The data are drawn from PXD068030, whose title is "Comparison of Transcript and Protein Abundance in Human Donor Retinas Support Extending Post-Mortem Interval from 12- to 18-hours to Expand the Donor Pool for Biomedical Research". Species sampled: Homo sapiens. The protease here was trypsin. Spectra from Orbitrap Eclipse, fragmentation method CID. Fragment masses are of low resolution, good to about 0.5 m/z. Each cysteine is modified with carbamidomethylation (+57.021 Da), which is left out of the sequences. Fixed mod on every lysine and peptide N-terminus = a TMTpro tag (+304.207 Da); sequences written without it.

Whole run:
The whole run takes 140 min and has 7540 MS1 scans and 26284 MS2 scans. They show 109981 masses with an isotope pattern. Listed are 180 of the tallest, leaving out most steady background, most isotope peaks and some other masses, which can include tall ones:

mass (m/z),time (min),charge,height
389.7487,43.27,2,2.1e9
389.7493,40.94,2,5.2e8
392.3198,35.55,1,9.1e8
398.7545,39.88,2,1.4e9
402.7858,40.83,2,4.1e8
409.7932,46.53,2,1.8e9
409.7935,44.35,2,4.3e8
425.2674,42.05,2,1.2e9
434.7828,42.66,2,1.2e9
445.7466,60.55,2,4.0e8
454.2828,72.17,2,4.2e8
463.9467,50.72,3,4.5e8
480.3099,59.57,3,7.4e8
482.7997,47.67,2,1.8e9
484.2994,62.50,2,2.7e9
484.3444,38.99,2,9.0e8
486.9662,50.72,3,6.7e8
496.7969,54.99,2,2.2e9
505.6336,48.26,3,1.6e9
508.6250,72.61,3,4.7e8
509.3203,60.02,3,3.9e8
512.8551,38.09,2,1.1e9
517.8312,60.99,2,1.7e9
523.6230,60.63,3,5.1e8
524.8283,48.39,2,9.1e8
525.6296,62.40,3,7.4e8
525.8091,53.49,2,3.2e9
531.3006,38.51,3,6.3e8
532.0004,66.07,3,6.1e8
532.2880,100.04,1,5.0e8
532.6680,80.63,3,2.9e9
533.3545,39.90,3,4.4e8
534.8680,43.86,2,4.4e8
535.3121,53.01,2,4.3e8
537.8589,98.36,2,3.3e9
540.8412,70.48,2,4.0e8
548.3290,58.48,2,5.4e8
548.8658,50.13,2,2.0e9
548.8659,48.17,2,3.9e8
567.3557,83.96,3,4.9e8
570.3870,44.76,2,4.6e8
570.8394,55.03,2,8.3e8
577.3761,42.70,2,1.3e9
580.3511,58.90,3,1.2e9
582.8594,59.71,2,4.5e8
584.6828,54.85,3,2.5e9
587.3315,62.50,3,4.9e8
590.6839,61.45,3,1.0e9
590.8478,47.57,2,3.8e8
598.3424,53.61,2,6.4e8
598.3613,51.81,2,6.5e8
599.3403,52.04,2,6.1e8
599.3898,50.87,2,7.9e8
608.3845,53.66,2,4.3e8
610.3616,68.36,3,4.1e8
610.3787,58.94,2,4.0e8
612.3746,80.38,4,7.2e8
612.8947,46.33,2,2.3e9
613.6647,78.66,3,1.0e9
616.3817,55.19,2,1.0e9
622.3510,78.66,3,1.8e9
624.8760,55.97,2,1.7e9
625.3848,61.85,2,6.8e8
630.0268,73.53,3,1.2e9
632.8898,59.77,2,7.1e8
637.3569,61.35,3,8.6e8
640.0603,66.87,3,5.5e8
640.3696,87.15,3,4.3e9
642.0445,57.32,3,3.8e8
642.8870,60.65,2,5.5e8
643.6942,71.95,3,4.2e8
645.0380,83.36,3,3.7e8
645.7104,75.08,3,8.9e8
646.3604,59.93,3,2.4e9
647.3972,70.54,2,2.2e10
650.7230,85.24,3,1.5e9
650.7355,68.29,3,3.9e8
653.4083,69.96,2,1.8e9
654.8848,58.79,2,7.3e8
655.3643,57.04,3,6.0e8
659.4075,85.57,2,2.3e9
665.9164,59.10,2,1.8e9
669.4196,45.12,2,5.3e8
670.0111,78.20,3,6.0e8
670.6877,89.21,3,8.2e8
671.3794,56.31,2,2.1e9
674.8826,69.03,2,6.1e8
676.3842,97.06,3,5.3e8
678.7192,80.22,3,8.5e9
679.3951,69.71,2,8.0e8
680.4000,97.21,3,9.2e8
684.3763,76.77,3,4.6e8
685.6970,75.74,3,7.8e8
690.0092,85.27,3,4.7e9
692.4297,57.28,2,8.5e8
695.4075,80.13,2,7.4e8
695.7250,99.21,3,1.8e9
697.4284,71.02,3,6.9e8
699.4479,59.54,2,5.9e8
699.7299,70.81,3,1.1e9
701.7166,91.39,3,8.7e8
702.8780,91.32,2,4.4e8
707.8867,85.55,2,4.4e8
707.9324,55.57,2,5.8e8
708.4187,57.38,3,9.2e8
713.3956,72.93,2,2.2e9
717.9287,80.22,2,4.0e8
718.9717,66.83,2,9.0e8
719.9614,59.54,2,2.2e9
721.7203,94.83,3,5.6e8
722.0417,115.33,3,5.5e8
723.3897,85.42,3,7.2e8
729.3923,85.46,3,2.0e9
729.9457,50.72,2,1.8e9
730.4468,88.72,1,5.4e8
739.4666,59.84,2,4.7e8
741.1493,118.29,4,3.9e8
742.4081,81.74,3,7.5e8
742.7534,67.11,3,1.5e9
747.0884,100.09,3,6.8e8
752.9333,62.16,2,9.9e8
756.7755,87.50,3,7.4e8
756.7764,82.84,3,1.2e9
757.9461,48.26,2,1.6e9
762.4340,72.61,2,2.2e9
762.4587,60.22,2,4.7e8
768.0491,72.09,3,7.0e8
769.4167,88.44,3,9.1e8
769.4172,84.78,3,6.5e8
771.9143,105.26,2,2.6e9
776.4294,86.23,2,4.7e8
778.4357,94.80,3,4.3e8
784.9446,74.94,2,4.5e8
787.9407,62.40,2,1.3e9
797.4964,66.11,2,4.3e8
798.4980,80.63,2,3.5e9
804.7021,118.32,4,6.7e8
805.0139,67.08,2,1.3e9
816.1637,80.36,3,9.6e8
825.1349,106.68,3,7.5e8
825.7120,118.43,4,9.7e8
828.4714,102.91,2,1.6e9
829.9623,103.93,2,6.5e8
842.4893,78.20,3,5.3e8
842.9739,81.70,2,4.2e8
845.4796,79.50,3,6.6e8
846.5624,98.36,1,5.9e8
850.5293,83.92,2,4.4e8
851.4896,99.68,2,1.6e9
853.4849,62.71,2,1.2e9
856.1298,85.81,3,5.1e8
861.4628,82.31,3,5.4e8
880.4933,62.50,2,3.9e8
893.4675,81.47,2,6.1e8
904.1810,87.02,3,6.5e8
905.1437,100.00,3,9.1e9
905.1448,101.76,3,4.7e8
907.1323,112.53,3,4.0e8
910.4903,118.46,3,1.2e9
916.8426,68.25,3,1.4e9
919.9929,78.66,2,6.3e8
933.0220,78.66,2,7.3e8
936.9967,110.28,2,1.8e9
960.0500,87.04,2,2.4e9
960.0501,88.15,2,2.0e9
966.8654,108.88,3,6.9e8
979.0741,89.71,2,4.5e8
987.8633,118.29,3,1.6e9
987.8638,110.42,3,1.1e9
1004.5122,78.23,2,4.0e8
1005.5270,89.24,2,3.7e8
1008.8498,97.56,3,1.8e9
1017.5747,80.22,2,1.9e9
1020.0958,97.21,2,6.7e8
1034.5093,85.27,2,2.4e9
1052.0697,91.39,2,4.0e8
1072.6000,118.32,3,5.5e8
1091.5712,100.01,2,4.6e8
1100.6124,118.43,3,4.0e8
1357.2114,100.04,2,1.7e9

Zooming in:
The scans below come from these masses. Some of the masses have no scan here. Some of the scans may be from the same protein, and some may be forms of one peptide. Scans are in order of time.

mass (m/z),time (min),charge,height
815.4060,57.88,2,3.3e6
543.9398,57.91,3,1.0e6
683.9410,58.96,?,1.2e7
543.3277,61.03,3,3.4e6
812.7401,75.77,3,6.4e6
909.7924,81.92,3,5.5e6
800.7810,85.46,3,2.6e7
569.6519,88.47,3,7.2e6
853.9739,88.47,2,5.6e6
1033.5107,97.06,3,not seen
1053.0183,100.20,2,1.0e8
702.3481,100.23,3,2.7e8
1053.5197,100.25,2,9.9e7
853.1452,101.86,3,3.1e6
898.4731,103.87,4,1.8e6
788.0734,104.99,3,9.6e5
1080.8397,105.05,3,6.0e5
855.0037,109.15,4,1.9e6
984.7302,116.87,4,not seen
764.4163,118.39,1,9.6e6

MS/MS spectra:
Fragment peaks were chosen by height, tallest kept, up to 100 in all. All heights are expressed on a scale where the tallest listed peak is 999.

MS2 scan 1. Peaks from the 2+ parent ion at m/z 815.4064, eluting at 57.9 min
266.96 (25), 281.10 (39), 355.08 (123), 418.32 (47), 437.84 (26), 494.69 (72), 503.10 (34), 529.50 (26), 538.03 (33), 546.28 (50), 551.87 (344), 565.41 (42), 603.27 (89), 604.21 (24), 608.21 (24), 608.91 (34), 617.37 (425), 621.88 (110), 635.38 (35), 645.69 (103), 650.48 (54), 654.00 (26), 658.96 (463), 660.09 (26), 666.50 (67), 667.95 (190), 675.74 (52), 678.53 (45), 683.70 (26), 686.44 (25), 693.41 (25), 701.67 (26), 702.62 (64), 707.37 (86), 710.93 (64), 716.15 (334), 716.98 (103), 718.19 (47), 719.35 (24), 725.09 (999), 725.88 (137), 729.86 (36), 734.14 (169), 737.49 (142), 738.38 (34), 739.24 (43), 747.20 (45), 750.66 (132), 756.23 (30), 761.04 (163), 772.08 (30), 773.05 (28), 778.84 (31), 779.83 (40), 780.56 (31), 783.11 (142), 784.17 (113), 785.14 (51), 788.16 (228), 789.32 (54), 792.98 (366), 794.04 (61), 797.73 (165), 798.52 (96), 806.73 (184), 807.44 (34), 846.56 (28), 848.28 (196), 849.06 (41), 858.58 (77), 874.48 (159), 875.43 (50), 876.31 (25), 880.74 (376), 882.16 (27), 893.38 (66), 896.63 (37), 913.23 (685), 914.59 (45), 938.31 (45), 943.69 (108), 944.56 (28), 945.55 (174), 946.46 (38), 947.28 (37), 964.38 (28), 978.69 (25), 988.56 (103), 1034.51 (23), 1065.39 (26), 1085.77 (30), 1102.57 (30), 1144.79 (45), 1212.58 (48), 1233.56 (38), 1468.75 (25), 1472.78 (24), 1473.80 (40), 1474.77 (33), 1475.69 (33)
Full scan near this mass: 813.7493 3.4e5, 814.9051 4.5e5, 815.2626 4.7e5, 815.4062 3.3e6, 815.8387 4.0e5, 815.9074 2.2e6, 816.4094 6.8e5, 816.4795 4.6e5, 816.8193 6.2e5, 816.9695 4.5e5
Interpreted peaks:
756.23,y6
893.38,y7 +H
964.38,y8 +A
1065.39,y9 +T
1212.58,y10 +F
418.32,b1 +L
565.41,b2 +F
666.50,b3 +T
737.49,b4 +A
874.48,b5 +H
988.56,b6 +N
1102.57,b7 +N
551.87,b7++
1233.56,b8 +M
617.37,b8++
667.95,b9++ +T
725.09,b10++ +N
739.24,y6-NH3
806.73,precursor-H2O++
Match: LFTAHNNMTNY (0.99)
From: ATP-dependent RNA helicase A (DHX9, Q08211)

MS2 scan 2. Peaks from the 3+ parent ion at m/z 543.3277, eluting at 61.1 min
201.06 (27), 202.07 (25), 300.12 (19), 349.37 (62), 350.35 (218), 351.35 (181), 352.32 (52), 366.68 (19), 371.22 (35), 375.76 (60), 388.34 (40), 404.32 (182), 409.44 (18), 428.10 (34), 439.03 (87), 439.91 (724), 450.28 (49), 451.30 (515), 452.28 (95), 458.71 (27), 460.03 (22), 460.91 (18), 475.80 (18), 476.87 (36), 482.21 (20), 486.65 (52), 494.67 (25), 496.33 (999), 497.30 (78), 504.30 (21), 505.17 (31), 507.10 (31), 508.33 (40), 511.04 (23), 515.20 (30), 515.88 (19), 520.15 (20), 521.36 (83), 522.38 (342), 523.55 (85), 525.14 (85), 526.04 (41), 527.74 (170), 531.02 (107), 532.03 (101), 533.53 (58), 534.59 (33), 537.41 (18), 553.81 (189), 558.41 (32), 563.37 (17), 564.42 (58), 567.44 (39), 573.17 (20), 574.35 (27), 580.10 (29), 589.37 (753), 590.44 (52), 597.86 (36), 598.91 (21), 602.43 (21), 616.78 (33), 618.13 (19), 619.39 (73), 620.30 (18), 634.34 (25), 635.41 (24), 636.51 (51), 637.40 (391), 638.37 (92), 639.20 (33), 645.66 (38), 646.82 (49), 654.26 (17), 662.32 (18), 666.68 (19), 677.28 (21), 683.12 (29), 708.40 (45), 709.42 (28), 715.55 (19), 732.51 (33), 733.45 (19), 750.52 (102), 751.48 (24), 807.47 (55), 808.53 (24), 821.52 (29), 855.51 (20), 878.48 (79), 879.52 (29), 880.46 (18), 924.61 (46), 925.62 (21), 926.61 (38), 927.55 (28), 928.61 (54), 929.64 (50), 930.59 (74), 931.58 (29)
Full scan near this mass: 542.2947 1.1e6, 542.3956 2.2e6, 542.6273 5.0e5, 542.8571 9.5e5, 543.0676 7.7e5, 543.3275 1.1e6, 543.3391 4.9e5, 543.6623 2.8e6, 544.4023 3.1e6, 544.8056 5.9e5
Interpreted peaks:
451.30,y1 +K
522.38,y2 +A
637.40,y3 +D
750.52,y4 +I
821.52,y5 +A
525.14,y7++ +QV
708.40,b4
807.47,b5 +V
404.32,b5++
878.48,b6 +A
439.91,b6++
496.33,b7++ +I
553.81,b8++ +D
589.37,b9++ +A
619.39,y3-H2O
732.51,y4-H2O
452.28,y1 M+1
523.55,y2 M+1
620.30,y3-H2O M+1
638.37,y3 M+1
733.45,y4-H2O M+1
751.48,y4 M+1
808.53,b5 M+1
879.52,b6 M+1
Match: GFAQVAIDAK (0.99)
From: DGAT1/2-independent enzyme synthesizing storage lipids (TMEM68, Q96MH6)

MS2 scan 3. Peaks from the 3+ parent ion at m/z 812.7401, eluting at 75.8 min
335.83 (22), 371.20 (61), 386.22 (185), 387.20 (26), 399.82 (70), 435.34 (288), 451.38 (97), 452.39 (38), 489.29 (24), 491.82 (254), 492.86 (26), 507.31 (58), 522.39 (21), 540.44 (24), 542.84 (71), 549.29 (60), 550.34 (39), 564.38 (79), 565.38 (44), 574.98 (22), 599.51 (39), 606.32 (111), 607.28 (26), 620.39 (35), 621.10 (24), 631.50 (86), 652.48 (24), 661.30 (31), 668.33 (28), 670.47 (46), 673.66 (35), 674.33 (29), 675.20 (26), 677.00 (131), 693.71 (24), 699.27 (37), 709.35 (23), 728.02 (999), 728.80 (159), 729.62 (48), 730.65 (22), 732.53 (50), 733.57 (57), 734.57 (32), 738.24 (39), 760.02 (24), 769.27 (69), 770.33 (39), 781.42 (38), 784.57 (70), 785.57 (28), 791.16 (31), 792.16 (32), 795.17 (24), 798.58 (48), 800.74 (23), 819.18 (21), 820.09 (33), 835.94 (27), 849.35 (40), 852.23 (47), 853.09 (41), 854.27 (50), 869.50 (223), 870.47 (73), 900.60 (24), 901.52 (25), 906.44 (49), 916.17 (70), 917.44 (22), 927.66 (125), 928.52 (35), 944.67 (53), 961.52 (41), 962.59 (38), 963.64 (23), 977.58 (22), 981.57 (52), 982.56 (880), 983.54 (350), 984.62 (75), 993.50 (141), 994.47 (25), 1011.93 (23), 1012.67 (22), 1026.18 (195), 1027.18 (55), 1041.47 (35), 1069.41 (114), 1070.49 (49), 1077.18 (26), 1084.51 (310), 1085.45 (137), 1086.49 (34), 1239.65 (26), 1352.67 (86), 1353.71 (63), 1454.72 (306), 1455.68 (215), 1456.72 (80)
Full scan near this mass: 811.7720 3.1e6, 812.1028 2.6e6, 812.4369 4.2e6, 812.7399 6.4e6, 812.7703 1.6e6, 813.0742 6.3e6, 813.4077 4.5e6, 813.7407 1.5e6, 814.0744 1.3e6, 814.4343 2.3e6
Interpreted peaks:
386.22,y3 +PNR
549.29,y4 +Y
606.32,y5 +G
1084.51,y9
542.84,y9++
1454.72,y12 +PCL
728.02,y12++
507.31,b2 +TT
798.58,b4 +YQ
869.50,b5 +A
435.34,b5++
982.56,b6 +L
491.82,b6++
1239.65,b8 +PC
1352.67,b9 +L
677.00,b9++
1026.18,b15++
489.29,b2-H2O
781.42,b4-NH3
387.20,y3 M+1
607.28,y5 M+1
870.47,b5 M+1
983.54,b6 M+1
1085.45,y9 M+1
1353.71,b9 M+1
1455.68,y12 M+1
Match: TTYQALPCLPSMYGYPNR (0.99)
From: Coatomer subunit alpha (COPA, P53621)

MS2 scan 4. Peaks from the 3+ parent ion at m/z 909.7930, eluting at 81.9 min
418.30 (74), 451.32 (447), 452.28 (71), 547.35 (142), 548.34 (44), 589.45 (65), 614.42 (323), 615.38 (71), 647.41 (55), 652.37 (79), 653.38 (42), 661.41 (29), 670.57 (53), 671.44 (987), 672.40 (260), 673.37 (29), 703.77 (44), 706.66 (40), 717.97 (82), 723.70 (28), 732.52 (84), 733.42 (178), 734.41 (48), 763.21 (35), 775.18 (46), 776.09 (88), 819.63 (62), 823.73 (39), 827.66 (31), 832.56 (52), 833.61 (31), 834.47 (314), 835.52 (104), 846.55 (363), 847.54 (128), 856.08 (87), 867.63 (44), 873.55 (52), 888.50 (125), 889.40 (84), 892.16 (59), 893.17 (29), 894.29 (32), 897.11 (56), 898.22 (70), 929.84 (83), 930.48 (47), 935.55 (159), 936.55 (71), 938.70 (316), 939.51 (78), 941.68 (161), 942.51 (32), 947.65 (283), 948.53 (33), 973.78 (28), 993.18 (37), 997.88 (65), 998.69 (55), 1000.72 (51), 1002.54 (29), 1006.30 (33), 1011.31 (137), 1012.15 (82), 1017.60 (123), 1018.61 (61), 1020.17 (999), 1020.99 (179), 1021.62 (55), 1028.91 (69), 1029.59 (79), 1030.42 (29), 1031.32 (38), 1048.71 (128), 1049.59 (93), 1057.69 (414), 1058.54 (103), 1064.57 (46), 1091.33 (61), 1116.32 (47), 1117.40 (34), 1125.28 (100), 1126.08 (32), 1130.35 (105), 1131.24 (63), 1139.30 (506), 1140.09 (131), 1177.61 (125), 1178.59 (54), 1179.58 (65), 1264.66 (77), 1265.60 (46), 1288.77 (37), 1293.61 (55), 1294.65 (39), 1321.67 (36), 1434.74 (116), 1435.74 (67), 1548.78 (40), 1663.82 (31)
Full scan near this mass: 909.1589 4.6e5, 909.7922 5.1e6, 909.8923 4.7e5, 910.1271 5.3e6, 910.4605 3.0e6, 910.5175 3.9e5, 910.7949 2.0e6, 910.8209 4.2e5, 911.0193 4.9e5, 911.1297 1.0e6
Interpreted peaks:
451.32,y1 +K
614.42,y2 +Y
671.44,y3 +G
834.47,y4 +Y
935.55,y5 +T
1064.57,y6 +E
1179.58,y7 +D
1293.61,y8 +N
703.77,y9++ +L
732.52,y10++ +G
776.09,y11++ +S
856.08,y12++ +C
941.68,y14++ +GN
418.30,b1 +L
547.35,b2 +E
733.42,b3 +W
846.55,b4 +L
1017.60,b6 +GN
1177.61,b7 +C
1264.66,b8 +S
1321.67,b9 +G
661.41,b9++
1434.74,b10 +L
717.97,b10++
1548.78,b11 +N
1663.82,b12 +D
947.65,b14++ +ET
1057.69,b16++ +YG
1139.30,b17++ +Y
938.70,b14-H2O++
1020.17,b15-H2O++
1048.71,b16-H2O++
452.28,y1 M+1
548.34,b2 M+1
615.38,y2 M+1
672.40,y3 M+1
734.41,b3 M+1
835.52,y4 M+1
847.54,b4 M+1
936.55,y5 M+1
1018.61,b6 M+1
1178.59,b7 M+1
1265.60,b8 M+1
1294.65,y8 M+1
1435.74,b10 M+1
Match: LEWLGNCSGLNDETYGYK (0.99)
From: Sodium/potassium-transporting ATPase subunit beta-1 (ATP1B1, P05026)

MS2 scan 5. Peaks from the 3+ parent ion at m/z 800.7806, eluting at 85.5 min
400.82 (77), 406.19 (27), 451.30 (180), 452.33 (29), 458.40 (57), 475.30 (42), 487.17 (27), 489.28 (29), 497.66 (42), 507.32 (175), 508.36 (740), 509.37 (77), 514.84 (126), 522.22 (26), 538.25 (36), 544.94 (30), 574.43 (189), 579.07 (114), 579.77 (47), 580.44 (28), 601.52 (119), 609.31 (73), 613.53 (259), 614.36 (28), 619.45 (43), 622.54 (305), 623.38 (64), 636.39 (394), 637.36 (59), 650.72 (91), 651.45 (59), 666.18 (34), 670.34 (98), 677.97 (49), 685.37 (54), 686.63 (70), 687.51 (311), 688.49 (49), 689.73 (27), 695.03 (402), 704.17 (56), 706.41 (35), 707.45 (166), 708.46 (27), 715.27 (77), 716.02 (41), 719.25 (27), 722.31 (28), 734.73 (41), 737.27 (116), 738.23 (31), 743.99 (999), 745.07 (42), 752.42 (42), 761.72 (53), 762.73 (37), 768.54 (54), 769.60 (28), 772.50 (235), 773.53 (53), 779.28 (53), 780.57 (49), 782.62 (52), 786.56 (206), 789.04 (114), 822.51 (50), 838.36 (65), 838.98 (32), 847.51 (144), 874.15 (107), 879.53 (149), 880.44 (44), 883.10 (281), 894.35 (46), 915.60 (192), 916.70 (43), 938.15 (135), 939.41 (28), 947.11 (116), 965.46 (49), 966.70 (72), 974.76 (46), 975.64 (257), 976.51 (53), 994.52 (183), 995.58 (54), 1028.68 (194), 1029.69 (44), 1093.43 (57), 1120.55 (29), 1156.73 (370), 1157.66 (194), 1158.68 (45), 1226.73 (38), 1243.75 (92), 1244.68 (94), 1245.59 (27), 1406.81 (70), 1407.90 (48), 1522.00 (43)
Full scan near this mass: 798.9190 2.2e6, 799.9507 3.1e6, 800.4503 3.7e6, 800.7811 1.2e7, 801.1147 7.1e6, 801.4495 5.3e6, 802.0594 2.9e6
Interpreted peaks:
451.30,y1 +K
508.36,y2 +G
636.39,y3 +Q
707.45,y4 +A
822.51,y5 +D
879.53,y6 +G
994.52,y7 +D
1244.68,y9 +SY
475.30,b2 +GL
574.43,b3 +V
687.51,b4 +L
915.60,b6 +LD
1028.68,b7 +L
514.84,b7++
1156.73,b8 +Q
579.07,b8++
1243.75,b9 +S
622.54,b9++
1406.81,b10 +Y
1522.00,b11 +D
847.51,b13++ +GD
883.10,b14++ +A
947.11,b15++ +Q
975.64,b16++ +G
613.53,b9-H2O++
695.03,b10-H2O++
874.15,b14-H2O++
938.15,b15-H2O++
772.50,a5
452.33,y1 M+1
509.37,y2 M+1
637.36,y3 M+1
688.49,b4 M+1
708.46,y4 M+1
880.44,y6 M+1
916.70,b6 M+1
995.58,y7 M+1
1029.69,b7 M+1
1245.59,y9 M+1
1407.90,b10 M+1
Match: GLVLLDLQSYDGDAQGK (0.99)
From: Spermine synthase (SMS, P52788)

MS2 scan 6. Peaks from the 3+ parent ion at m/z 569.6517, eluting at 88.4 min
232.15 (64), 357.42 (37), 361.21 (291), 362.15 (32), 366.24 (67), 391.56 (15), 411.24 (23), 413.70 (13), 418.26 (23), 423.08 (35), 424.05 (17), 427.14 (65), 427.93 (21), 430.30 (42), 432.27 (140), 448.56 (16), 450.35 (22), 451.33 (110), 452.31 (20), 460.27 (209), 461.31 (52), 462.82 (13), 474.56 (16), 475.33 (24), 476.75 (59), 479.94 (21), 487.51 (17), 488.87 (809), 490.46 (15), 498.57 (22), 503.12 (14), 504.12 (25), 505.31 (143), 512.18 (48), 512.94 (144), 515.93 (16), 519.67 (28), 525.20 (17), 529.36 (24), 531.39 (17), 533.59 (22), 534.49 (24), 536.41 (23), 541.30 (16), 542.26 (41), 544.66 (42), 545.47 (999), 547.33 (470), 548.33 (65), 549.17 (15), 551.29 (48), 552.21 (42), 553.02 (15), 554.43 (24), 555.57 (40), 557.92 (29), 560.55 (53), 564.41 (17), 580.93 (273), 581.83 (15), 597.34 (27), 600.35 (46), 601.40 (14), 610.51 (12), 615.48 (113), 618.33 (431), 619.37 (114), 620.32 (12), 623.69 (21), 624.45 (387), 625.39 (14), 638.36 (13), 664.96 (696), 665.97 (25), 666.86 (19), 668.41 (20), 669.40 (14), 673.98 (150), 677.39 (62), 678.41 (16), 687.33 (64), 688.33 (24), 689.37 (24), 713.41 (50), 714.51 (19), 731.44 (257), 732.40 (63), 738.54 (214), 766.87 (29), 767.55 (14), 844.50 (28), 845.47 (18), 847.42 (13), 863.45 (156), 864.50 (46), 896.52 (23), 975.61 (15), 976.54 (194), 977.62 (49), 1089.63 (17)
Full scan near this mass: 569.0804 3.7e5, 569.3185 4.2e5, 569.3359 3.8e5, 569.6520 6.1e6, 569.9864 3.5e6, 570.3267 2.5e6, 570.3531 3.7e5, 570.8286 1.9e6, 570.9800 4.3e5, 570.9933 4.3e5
Interpreted peaks:
232.15,y2 +GR
361.21,y3 +E
460.27,y4 +V
547.33,y5 +S
618.33,y6 +A
731.44,y7 +I
366.24,y7++
844.50,y8 +L
475.33,b2 +AV
677.39,b4 +SD
863.45,b5 +W
432.27,b5++
976.54,b6 +L
488.87,b6++
545.47,b7++ +I
580.93,b8++ +A
624.45,b9++ +S
673.98,b10++ +V
738.54,b11++ +E
529.36,y5-H2O
600.35,y6-H2O
713.41,y7-H2O
615.48,b9-H2O++
664.96,b10-H2O++
362.15,y3 M+1
461.31,y4 M+1
548.33,y5 M+1
601.40,y6-H2O M+1
619.37,y6 M+1
678.41,b4 M+1
714.51,y7-H2O M+1
732.40,y7 M+1
864.50,b5 M+1
977.62,b6 M+1
Match: AVSDWLIASVEGR (0.99)
From: Isoform 2 of BOS complex subunit NCLN (NCLN, Q969V3-2) (or a close relative)

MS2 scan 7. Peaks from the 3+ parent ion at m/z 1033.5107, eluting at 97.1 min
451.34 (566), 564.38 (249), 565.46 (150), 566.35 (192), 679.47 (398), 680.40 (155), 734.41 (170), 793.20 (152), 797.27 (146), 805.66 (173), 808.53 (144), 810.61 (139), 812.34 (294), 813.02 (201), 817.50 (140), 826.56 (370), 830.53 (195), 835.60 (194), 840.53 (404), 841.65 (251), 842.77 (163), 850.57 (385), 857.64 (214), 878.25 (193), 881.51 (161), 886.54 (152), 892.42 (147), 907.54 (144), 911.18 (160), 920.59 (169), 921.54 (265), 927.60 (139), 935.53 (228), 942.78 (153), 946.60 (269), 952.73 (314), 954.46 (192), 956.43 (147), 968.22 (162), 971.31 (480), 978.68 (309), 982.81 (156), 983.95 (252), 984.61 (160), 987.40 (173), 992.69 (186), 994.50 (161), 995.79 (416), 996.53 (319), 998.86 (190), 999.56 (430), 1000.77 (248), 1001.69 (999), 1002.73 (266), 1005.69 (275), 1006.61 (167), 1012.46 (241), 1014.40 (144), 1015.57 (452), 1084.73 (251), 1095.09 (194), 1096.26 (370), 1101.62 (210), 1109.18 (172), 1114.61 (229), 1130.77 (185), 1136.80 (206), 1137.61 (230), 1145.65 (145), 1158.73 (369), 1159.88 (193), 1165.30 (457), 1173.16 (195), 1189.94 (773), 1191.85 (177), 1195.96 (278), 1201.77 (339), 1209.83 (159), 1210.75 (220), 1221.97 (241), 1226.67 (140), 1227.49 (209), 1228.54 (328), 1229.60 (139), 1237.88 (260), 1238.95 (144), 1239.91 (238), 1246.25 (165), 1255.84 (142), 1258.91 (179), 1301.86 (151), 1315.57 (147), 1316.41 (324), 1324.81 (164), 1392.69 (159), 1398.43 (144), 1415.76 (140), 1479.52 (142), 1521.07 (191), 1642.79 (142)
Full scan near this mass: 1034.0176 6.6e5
Interpreted peaks:
451.34,y1 +K
566.35,y2 +D
679.47,y3 +L
826.56,y4 +F
1101.62,y7 +GM[Oxidation]A
1158.73,y8 +G
810.61,y12++
935.53,y14++ +YS
840.53,b4
1392.69,b8
1642.79,b10 +SY
850.57,b11++ +G
971.31,b13++ +LQ
999.56,b14++ +G
1210.75,b18++
1324.81,b20++ +LD
808.53,y4-H2O
813.02,b10-H2O++
1201.77,b18-H2O++
680.40,y3 M+1
841.65,b4 M+1
1159.88,y8 M+1
Match: DWSFPYEYSYGLQGGM[Oxidation]AFLDK (0.90)
From: Atlastin-3 (ATL3, Q6DD88)

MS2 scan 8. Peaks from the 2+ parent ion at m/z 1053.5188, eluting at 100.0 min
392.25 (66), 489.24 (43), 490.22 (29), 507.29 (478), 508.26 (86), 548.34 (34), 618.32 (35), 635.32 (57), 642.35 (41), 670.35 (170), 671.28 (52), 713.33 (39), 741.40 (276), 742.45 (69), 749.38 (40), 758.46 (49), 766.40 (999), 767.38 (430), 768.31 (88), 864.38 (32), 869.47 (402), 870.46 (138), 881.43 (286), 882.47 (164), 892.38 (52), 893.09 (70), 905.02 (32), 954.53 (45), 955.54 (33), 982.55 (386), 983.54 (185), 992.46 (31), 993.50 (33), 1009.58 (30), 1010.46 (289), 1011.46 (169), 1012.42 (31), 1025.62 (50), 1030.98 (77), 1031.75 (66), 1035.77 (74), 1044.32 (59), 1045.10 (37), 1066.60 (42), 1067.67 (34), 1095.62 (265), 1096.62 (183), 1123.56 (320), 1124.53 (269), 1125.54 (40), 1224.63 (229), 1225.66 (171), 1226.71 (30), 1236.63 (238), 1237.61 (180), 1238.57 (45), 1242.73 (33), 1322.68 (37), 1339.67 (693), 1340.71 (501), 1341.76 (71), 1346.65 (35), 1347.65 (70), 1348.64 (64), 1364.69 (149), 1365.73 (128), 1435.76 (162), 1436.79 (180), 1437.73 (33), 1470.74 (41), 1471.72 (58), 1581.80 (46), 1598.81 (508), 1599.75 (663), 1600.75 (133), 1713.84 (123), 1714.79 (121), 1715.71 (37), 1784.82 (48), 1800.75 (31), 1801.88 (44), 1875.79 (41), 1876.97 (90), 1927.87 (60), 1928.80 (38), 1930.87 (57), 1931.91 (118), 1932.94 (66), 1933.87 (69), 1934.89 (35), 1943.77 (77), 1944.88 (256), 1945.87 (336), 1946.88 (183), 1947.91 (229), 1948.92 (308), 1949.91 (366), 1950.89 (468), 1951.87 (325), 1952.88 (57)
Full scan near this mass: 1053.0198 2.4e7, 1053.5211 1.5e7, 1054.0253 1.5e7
Interpreted peaks:
508.26,y4
767.38,y6 +MQ
1011.46,y8 +ED
1124.53,y9 +L
1237.61,y10 +L
1436.79,y12 +AQ
1599.75,y13 +Y
1714.79,y14 +D
392.25,b1 +S
507.29,b2 +D
670.35,b3 +Y
741.40,b4 +A
869.47,b5 +Q
982.55,b6 +L
1095.62,b7 +L
1224.63,b8 +E
1339.67,b9 +D
1470.74,b10 +M
1598.81,b11 +Q
1713.84,b12 +N[Deamidated]
1784.82,b13 +A
1931.91,b14 +F
618.32,y5-H2O
749.38,y6-H2O
864.38,y7-H2O
993.50,y8-H2O
1347.65,y11-H2O
489.24,b2-H2O
1322.68,b9-NH3
642.35,a3
713.33,a4
954.53,a6
671.28,b3 M+1
742.45,b4 M+1
768.31,y6 M+1
870.46,b5 M+1
983.54,b6 M+1
1012.42,y8 M+1
1096.62,b7 M+1
1125.54,y9 M+1
1225.66,b8 M+1
1238.57,y10 M+1
1340.71,b9 M+1
1437.73,y12 M+1
1600.75,y13 M+1
1715.71,y14 M+1
1932.94,b14 M+1
Match: SDYAQLLEDMQN[Deamidated]AFR (0.45); SDYAQLLEDMQNAFR via the M+1 peak (0.45)
Either deamidation, or the instrument picked a heavier isotope.
From: V-type proton ATPase catalytic subunit A (ATP6V1A, P38606)

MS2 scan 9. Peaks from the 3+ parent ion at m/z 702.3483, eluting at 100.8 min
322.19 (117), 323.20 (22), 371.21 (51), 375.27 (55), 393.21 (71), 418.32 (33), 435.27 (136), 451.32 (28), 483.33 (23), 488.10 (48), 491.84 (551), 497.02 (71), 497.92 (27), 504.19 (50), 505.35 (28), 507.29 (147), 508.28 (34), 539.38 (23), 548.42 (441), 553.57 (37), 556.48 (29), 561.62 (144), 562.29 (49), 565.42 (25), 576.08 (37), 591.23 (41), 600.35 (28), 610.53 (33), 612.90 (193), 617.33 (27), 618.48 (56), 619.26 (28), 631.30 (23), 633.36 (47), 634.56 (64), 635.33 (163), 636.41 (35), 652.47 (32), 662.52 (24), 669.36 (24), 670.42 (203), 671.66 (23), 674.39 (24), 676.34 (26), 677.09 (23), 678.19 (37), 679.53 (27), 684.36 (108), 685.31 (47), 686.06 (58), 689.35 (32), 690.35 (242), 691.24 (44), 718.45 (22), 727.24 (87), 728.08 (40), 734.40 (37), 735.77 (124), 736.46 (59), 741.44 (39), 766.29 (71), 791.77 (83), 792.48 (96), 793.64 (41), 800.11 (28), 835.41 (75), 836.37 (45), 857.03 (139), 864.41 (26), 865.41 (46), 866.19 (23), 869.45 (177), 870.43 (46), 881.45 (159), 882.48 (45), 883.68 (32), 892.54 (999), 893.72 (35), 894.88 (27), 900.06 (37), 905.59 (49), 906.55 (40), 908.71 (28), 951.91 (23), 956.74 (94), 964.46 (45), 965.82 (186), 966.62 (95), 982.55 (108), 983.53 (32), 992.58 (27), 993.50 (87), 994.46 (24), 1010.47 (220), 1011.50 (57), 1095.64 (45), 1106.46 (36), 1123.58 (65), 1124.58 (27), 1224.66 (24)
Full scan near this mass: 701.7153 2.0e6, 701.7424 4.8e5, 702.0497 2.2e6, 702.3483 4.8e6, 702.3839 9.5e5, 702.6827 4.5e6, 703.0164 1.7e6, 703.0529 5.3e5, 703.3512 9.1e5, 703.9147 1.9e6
Interpreted peaks:
322.19,y2 +FR
393.21,y3 +A
635.33,y5 +QN
766.29,y6 +M
881.45,y7 +D
1010.47,y8 +E
1123.58,y9 +L
562.29,y9++
741.44,b4
869.45,b5 +Q
435.27,b5++
982.55,b6 +L
491.84,b6++
1095.64,b7 +L
548.42,b7++
1224.66,b8 +E
612.90,b8++
735.77,b10++ +DM
857.03,b12++ +QN
892.54,b13++ +A
965.82,b14++ +F
617.33,y5-H2O
507.29,y4 or b2
670.42,b3 or b9++
636.41,y5 M+1
870.43,b5 M+1
882.48,y7 M+1
983.53,b6 M+1
1011.50,y8 M+1
1124.58,y9 M+1
Match: SDYAQLLEDMQNAFR (0.99)
From: V-type proton ATPase catalytic subunit A (ATP6V1A, P38606)

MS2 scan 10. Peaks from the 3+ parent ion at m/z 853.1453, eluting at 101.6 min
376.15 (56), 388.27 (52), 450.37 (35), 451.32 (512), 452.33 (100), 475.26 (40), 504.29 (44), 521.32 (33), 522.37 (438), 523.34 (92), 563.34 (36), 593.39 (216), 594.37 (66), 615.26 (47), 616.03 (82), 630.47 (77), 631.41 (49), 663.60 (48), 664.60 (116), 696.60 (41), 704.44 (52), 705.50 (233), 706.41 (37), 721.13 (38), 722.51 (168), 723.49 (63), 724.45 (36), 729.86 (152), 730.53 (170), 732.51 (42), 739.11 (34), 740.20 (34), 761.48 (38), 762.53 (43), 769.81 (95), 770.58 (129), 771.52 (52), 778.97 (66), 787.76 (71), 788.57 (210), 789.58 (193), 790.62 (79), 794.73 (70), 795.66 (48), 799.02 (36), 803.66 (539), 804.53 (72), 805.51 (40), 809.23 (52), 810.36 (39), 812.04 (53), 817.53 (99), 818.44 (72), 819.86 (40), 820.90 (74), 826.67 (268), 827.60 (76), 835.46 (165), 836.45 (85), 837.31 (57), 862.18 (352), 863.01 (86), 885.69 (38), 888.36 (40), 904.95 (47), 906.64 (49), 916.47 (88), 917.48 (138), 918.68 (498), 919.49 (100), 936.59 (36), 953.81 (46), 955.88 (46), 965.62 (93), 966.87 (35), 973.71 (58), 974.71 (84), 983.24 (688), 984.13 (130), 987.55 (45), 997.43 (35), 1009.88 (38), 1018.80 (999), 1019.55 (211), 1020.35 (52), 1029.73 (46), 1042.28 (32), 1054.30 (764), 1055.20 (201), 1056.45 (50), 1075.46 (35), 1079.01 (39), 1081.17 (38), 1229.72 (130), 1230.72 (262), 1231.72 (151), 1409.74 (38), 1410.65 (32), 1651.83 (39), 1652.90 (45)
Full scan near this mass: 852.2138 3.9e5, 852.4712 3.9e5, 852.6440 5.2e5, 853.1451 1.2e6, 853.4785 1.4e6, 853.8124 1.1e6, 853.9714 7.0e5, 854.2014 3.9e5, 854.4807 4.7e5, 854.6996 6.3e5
Interpreted peaks:
451.32,y1 +K
522.37,y2 +A
593.39,y3 +A
722.51,y4 +E
835.46,y5 +L
906.64,y6 +A
965.62,b6
1409.74,b10
769.81,b11++ +E
1651.83,b12 +I
826.67,b12++
862.18,b13++ +A
918.68,b14++ +L
983.24,b15++ +E
1018.80,b16++ +A
1054.30,b17++ +A
704.44,y4-H2O
521.32,b2-H2O
817.53,y5-H2O or b12-H2O++
523.34,y2 M+1
594.37,y3 M+1
1410.65,b10 M+1
1652.90,b12 M+1
Match: FSLALECGNIEIALEAAK (0.99)
From: Coatomer subunit alpha (COPA, P53621)

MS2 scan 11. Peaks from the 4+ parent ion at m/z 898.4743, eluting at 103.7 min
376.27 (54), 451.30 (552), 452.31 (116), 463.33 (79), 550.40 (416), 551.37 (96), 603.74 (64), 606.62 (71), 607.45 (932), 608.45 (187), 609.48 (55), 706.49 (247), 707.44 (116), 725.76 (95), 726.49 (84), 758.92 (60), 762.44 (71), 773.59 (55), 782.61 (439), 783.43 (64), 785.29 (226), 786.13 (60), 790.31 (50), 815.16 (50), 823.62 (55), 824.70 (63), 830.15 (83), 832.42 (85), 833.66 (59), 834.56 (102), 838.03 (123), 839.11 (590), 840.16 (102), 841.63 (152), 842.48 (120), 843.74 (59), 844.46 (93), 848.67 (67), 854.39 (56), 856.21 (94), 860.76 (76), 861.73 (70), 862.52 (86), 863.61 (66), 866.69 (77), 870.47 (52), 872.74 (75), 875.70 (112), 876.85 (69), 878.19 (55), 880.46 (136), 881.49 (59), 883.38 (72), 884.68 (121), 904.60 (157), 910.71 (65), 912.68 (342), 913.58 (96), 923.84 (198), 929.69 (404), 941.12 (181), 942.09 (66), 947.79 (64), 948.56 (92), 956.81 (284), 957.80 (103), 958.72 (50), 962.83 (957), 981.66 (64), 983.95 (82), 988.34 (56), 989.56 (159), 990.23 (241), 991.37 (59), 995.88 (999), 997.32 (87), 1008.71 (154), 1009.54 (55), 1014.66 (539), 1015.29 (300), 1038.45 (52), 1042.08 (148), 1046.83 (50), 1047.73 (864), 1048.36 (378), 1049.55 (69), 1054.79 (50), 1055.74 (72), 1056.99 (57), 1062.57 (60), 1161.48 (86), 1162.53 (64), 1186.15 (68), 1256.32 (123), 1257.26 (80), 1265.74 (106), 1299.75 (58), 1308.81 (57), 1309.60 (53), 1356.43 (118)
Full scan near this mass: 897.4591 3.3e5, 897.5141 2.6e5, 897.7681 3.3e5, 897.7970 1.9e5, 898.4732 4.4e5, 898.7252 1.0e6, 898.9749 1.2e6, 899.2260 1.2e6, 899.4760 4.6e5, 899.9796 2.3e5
Interpreted peaks:
451.30,y1 +K
550.40,y2 +V
607.45,y3 +G
706.49,y4 +V
862.52,y6 +GV
856.21,y14++
884.68,y15++ +G
1014.66,y17++ +LF
376.27,b1 +A
463.33,b2 +S
844.46,b6
782.61,b12++
839.11,b13++ +L
912.68,b14++ +F
941.12,b15++ +G
1186.15,b19++
1308.81,b22++ +SAS
875.70,y15-H2O++
1256.32,b21-H2O++
1356.43,b23-H2O++
452.31,y1 M+1
551.37,y2 M+1
608.45,y3 M+1
707.44,y4 M+1
Match: ASPGNLSQFEDILFGNNDM[Oxidation]SASIGVVGVK (0.90)
From: DNA mismatch repair protein Msh2 (MSH2, P43246)

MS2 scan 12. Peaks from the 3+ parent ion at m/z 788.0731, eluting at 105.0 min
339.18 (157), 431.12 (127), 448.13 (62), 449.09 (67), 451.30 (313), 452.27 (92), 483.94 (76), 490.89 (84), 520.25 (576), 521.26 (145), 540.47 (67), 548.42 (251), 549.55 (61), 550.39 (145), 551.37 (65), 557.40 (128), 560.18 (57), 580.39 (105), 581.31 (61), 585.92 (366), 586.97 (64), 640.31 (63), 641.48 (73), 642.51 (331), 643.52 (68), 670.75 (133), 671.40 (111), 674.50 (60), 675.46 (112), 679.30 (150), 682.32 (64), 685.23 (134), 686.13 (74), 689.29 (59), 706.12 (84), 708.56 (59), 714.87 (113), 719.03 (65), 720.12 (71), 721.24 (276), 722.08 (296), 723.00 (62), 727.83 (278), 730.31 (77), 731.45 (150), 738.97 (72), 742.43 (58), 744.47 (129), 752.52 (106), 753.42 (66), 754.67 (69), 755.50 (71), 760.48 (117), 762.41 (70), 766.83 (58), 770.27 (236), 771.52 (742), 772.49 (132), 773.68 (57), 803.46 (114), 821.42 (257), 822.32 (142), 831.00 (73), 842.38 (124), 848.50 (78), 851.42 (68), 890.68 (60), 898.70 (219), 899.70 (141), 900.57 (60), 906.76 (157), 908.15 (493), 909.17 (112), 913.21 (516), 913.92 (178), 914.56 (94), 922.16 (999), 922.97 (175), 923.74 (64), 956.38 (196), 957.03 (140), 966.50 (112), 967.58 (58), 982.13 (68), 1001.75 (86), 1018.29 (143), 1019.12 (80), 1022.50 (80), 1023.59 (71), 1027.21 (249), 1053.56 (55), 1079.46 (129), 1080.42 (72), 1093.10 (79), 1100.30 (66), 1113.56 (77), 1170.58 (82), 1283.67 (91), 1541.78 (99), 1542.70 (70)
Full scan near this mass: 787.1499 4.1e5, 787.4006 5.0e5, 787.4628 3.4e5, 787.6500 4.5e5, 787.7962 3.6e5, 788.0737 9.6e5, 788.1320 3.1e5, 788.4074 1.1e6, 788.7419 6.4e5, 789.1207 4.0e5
Interpreted peaks:
520.25,y4
821.42,y7 +PGF
908.15,y8 +S
1022.50,y9 +N
1079.46,y10 +G
674.50,b4
803.46,b5 +E
966.50,b6 +Y
1113.56,b7 +F
1170.58,b8 +G
585.92,b8++
1283.67,b9 +L
642.51,b9++
670.75,b10++ +G
727.83,b11++ +N
1541.78,b12 +S
771.52,b12++
848.50,b14++ +PG
922.16,b15++ +F
1027.21,b17++ +PL
762.41,b12-H2O++
913.21,b15-H2O++
1018.29,b17-H2O++
557.40,b3-H2O or b7++
521.26,y4 M+1
822.32,y7 M+1
909.17,y8 M+1
967.58,b6 M+1
1080.42,y10 M+1
1542.70,b12 M+1
Match: VGNVEYFGLGNSPGFPLQY (0.90)
From: Sodium/potassium-transporting ATPase subunit beta-1 (ATP1B1, P05026)

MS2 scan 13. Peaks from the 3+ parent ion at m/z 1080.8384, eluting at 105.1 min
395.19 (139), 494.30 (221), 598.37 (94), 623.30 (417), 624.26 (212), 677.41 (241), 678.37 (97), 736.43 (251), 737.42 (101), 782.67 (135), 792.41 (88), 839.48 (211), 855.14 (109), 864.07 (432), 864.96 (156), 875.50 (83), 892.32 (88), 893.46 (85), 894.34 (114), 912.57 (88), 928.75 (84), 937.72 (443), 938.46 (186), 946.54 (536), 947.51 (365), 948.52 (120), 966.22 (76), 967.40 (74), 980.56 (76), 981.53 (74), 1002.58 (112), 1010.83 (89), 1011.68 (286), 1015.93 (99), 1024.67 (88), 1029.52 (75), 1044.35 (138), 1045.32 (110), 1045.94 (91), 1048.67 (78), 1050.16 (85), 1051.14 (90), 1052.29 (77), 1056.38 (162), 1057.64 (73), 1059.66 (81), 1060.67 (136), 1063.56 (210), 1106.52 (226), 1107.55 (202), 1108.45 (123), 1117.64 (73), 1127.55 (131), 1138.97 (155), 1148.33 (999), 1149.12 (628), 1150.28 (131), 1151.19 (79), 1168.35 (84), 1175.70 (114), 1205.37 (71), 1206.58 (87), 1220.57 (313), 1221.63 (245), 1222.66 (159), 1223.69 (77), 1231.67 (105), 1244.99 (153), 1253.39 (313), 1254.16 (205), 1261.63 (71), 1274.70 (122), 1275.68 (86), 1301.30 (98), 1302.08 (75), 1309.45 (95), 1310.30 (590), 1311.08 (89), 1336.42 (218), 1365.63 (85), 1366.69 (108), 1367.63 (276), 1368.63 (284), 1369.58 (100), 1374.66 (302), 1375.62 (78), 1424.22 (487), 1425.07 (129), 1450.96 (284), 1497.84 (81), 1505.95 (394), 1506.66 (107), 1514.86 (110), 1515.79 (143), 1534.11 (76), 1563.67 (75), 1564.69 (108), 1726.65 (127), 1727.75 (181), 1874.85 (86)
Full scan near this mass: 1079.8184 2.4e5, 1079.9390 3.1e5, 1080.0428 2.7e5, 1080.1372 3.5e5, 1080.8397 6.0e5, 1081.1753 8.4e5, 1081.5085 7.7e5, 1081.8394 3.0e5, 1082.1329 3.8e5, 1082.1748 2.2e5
Interpreted peaks:
395.19,y3 +YGR
494.30,y4 +V
623.30,y5 +E
736.43,y6 +I
946.54,y8 +PI
1106.52,y9 +C
1220.57,y10 +N
1367.63,y11 +F
1514.86,y12 +F
839.48,y13++ +Y
1057.64,y16++ +FCE
677.41,b4
792.41,b5 +D
980.56,b7 +TS
1127.55,b8 +M[Oxidation]
1274.70,b9 +F
1563.67,b11 +CE
1726.65,b12 +Y
864.07,b12++
937.72,b13++ +F
1148.33,b16++ +FNC
1253.39,b18++ +PI
1534.11,b23++
1048.67,y16-H2O++
875.50,b6-H2O
1138.97,b16-H2O++
624.26,y5 M+1
678.37,b4 M+1
737.42,y6 M+1
947.51,y8 M+1
1221.63,y10 M+1
1275.68,b9 M+1
1368.63,y11 M+1
Match: SATIDTSM[Oxidation]FCEYFFNCPIIEVYGR (0.99)
From: ATP-dependent RNA helicase A (DHX9, Q08211)

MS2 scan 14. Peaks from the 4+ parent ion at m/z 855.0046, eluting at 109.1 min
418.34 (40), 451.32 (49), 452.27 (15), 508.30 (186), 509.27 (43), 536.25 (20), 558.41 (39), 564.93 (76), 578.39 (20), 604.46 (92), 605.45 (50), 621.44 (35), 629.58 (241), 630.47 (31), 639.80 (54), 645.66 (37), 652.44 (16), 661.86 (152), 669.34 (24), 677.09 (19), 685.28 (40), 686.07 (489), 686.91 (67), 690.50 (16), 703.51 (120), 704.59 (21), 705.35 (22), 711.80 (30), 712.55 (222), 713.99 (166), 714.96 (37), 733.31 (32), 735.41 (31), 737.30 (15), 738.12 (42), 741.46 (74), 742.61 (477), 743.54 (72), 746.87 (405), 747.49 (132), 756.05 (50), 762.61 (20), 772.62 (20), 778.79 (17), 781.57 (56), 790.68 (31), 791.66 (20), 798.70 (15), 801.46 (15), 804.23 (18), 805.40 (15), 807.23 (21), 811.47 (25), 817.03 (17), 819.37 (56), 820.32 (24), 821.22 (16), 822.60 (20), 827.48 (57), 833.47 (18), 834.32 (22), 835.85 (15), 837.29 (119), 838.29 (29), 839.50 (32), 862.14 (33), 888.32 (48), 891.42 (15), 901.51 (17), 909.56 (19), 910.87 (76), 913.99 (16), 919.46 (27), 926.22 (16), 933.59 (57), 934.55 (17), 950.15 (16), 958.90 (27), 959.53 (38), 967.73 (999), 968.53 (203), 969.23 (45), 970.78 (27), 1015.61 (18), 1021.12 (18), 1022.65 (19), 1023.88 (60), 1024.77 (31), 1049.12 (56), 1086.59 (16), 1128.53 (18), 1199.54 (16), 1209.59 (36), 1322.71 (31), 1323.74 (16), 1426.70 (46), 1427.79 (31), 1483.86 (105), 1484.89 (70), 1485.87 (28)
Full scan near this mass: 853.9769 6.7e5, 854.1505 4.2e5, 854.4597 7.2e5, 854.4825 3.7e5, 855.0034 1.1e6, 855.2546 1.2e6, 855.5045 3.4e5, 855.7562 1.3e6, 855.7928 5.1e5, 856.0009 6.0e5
Interpreted peaks:
451.32,y1 +K
508.30,y2 +G
621.44,y3 +I
735.41,y4 +N
967.73,y16++
418.34,b1 +I
629.58,b8++
686.07,b9++ +I
742.61,b10++ +L
604.46,y3-NH3
1483.86,b10 or b25++
452.27,y1 M+1
509.27,y2 M+1
Match: IIQELNLEILPPPEDPSVPVALNIGK (0.90)
From: ATP-dependent RNA helicase A (DHX9, Q08211)

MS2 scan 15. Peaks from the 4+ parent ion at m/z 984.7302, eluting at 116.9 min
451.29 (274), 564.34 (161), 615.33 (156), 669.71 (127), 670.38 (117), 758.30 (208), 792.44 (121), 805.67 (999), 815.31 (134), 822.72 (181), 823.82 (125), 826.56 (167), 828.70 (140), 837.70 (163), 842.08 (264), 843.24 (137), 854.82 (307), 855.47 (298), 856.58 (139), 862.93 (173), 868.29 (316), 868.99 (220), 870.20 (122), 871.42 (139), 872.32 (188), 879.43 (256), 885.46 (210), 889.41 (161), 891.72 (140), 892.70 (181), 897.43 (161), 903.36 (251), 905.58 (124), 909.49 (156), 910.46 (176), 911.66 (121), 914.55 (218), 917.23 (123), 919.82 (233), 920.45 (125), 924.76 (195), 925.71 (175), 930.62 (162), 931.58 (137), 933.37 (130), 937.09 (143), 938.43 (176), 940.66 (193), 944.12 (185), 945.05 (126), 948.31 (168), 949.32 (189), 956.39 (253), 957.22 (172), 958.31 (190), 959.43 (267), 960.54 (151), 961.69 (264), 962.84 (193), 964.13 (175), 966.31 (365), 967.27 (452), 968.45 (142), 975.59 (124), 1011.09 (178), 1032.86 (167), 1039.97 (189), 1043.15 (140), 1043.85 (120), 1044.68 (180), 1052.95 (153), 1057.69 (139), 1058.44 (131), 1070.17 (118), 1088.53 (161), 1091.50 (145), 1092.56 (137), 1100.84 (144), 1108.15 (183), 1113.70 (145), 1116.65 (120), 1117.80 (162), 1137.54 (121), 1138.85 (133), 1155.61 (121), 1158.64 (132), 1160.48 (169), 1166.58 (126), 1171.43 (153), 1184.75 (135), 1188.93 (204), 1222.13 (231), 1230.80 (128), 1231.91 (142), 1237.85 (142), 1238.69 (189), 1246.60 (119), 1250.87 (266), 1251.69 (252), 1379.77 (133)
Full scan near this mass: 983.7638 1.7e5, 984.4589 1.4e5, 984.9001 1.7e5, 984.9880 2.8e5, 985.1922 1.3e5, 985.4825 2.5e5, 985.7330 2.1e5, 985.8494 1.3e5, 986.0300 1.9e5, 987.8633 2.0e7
Interpreted peaks:
615.33,y5
914.55,y7 +WL
1160.48,y9 +MD
1044.68,y17++
1166.58,y19++ +MI
1230.80,y20++ +Q
903.36,b6
1246.60,b9 +PVF
868.29,b13++
1117.80,b17++
885.46,b6-H2O
Match: GTPPDMPVFTEQMIQQEQLDSVMDWLTNQPR (0.90)
From: Isoform 2 of BOS complex subunit NCLN (NCLN, Q969V3-2)

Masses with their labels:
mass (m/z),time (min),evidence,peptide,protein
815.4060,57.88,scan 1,LFTAHNNMTNY,DHX9
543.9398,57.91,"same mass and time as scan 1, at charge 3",LFTAHNNMTNY,DHX9
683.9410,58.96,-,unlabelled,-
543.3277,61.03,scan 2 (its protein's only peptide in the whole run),GFAQVAIDAK,TMEM68 (rests on one peptide)
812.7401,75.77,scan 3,TTYQALPCLPSMYGYPNR,COPA
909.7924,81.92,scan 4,LEWLGNCSGLNDETYGYK,ATP1B1
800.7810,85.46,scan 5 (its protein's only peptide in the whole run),GLVLLDLQSYDGDAQGK,SMS (rests on one peptide)
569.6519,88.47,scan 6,AVSDWLIASVEGR,NCLN (or a close relative)
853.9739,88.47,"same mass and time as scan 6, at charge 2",AVSDWLIASVEGR,NCLN (or a close relative)
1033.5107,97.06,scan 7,DWSFPYEYSYGLQGGM[Oxidation]AFLDK,ATL3
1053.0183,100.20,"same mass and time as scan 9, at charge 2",SDYAQLLEDMQNAFR,ATP6V1A
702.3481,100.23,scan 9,SDYAQLLEDMQNAFR,ATP6V1A
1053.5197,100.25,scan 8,SDYAQLLEDMQN[Deamidated]AFR (uncertain),ATP6V1A
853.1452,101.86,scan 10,FSLALECGNIEIALEAAK,COPA
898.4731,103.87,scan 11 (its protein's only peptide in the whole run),ASPGNLSQFEDILFGNNDM[Oxidation]SASIGVVGVK,MSH2 (rests on one peptide)
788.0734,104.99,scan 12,VGNVEYFGLGNSPGFPLQY,ATP1B1
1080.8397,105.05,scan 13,SATIDTSM[Oxidation]FCEYFFNCPIIEVYGR,DHX9
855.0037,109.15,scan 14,IIQELNLEILPPPEDPSVPVALNIGK,DHX9
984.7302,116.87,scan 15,GTPPDMPVFTEQMIQQEQLDSVMDWLTNQPR,NCLN
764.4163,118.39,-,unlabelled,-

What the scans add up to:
- Scans 1, 13 and 14: 3 peptides of ATP-dependent RNA helicase A (DHX9, Q08211). These scans cover residues 289-314, 543-566 and 738-748 of its 1270 residues.
- Scans 3 and 10: 2 peptides of Coatomer subunit alpha (COPA, P53621). These scans cover residues 649-666 and 968-985 of its 1224 residues.
- Scans 4 and 12: 2 peptides of Sodium/potassium-transporting ATPase subunit beta-1 (ATP1B1, P05026). These scans cover residues 153-170 and 224-242 of its 303 residues.
- Scans 6 and 15: 2 peptides of Isoform 2 of BOS complex subunit NCLN (NCLN, Q969V3-2). These scans cover residues 195-207 and 433-463 of its 562 residues. 1 of the peptides could also come from a close relative.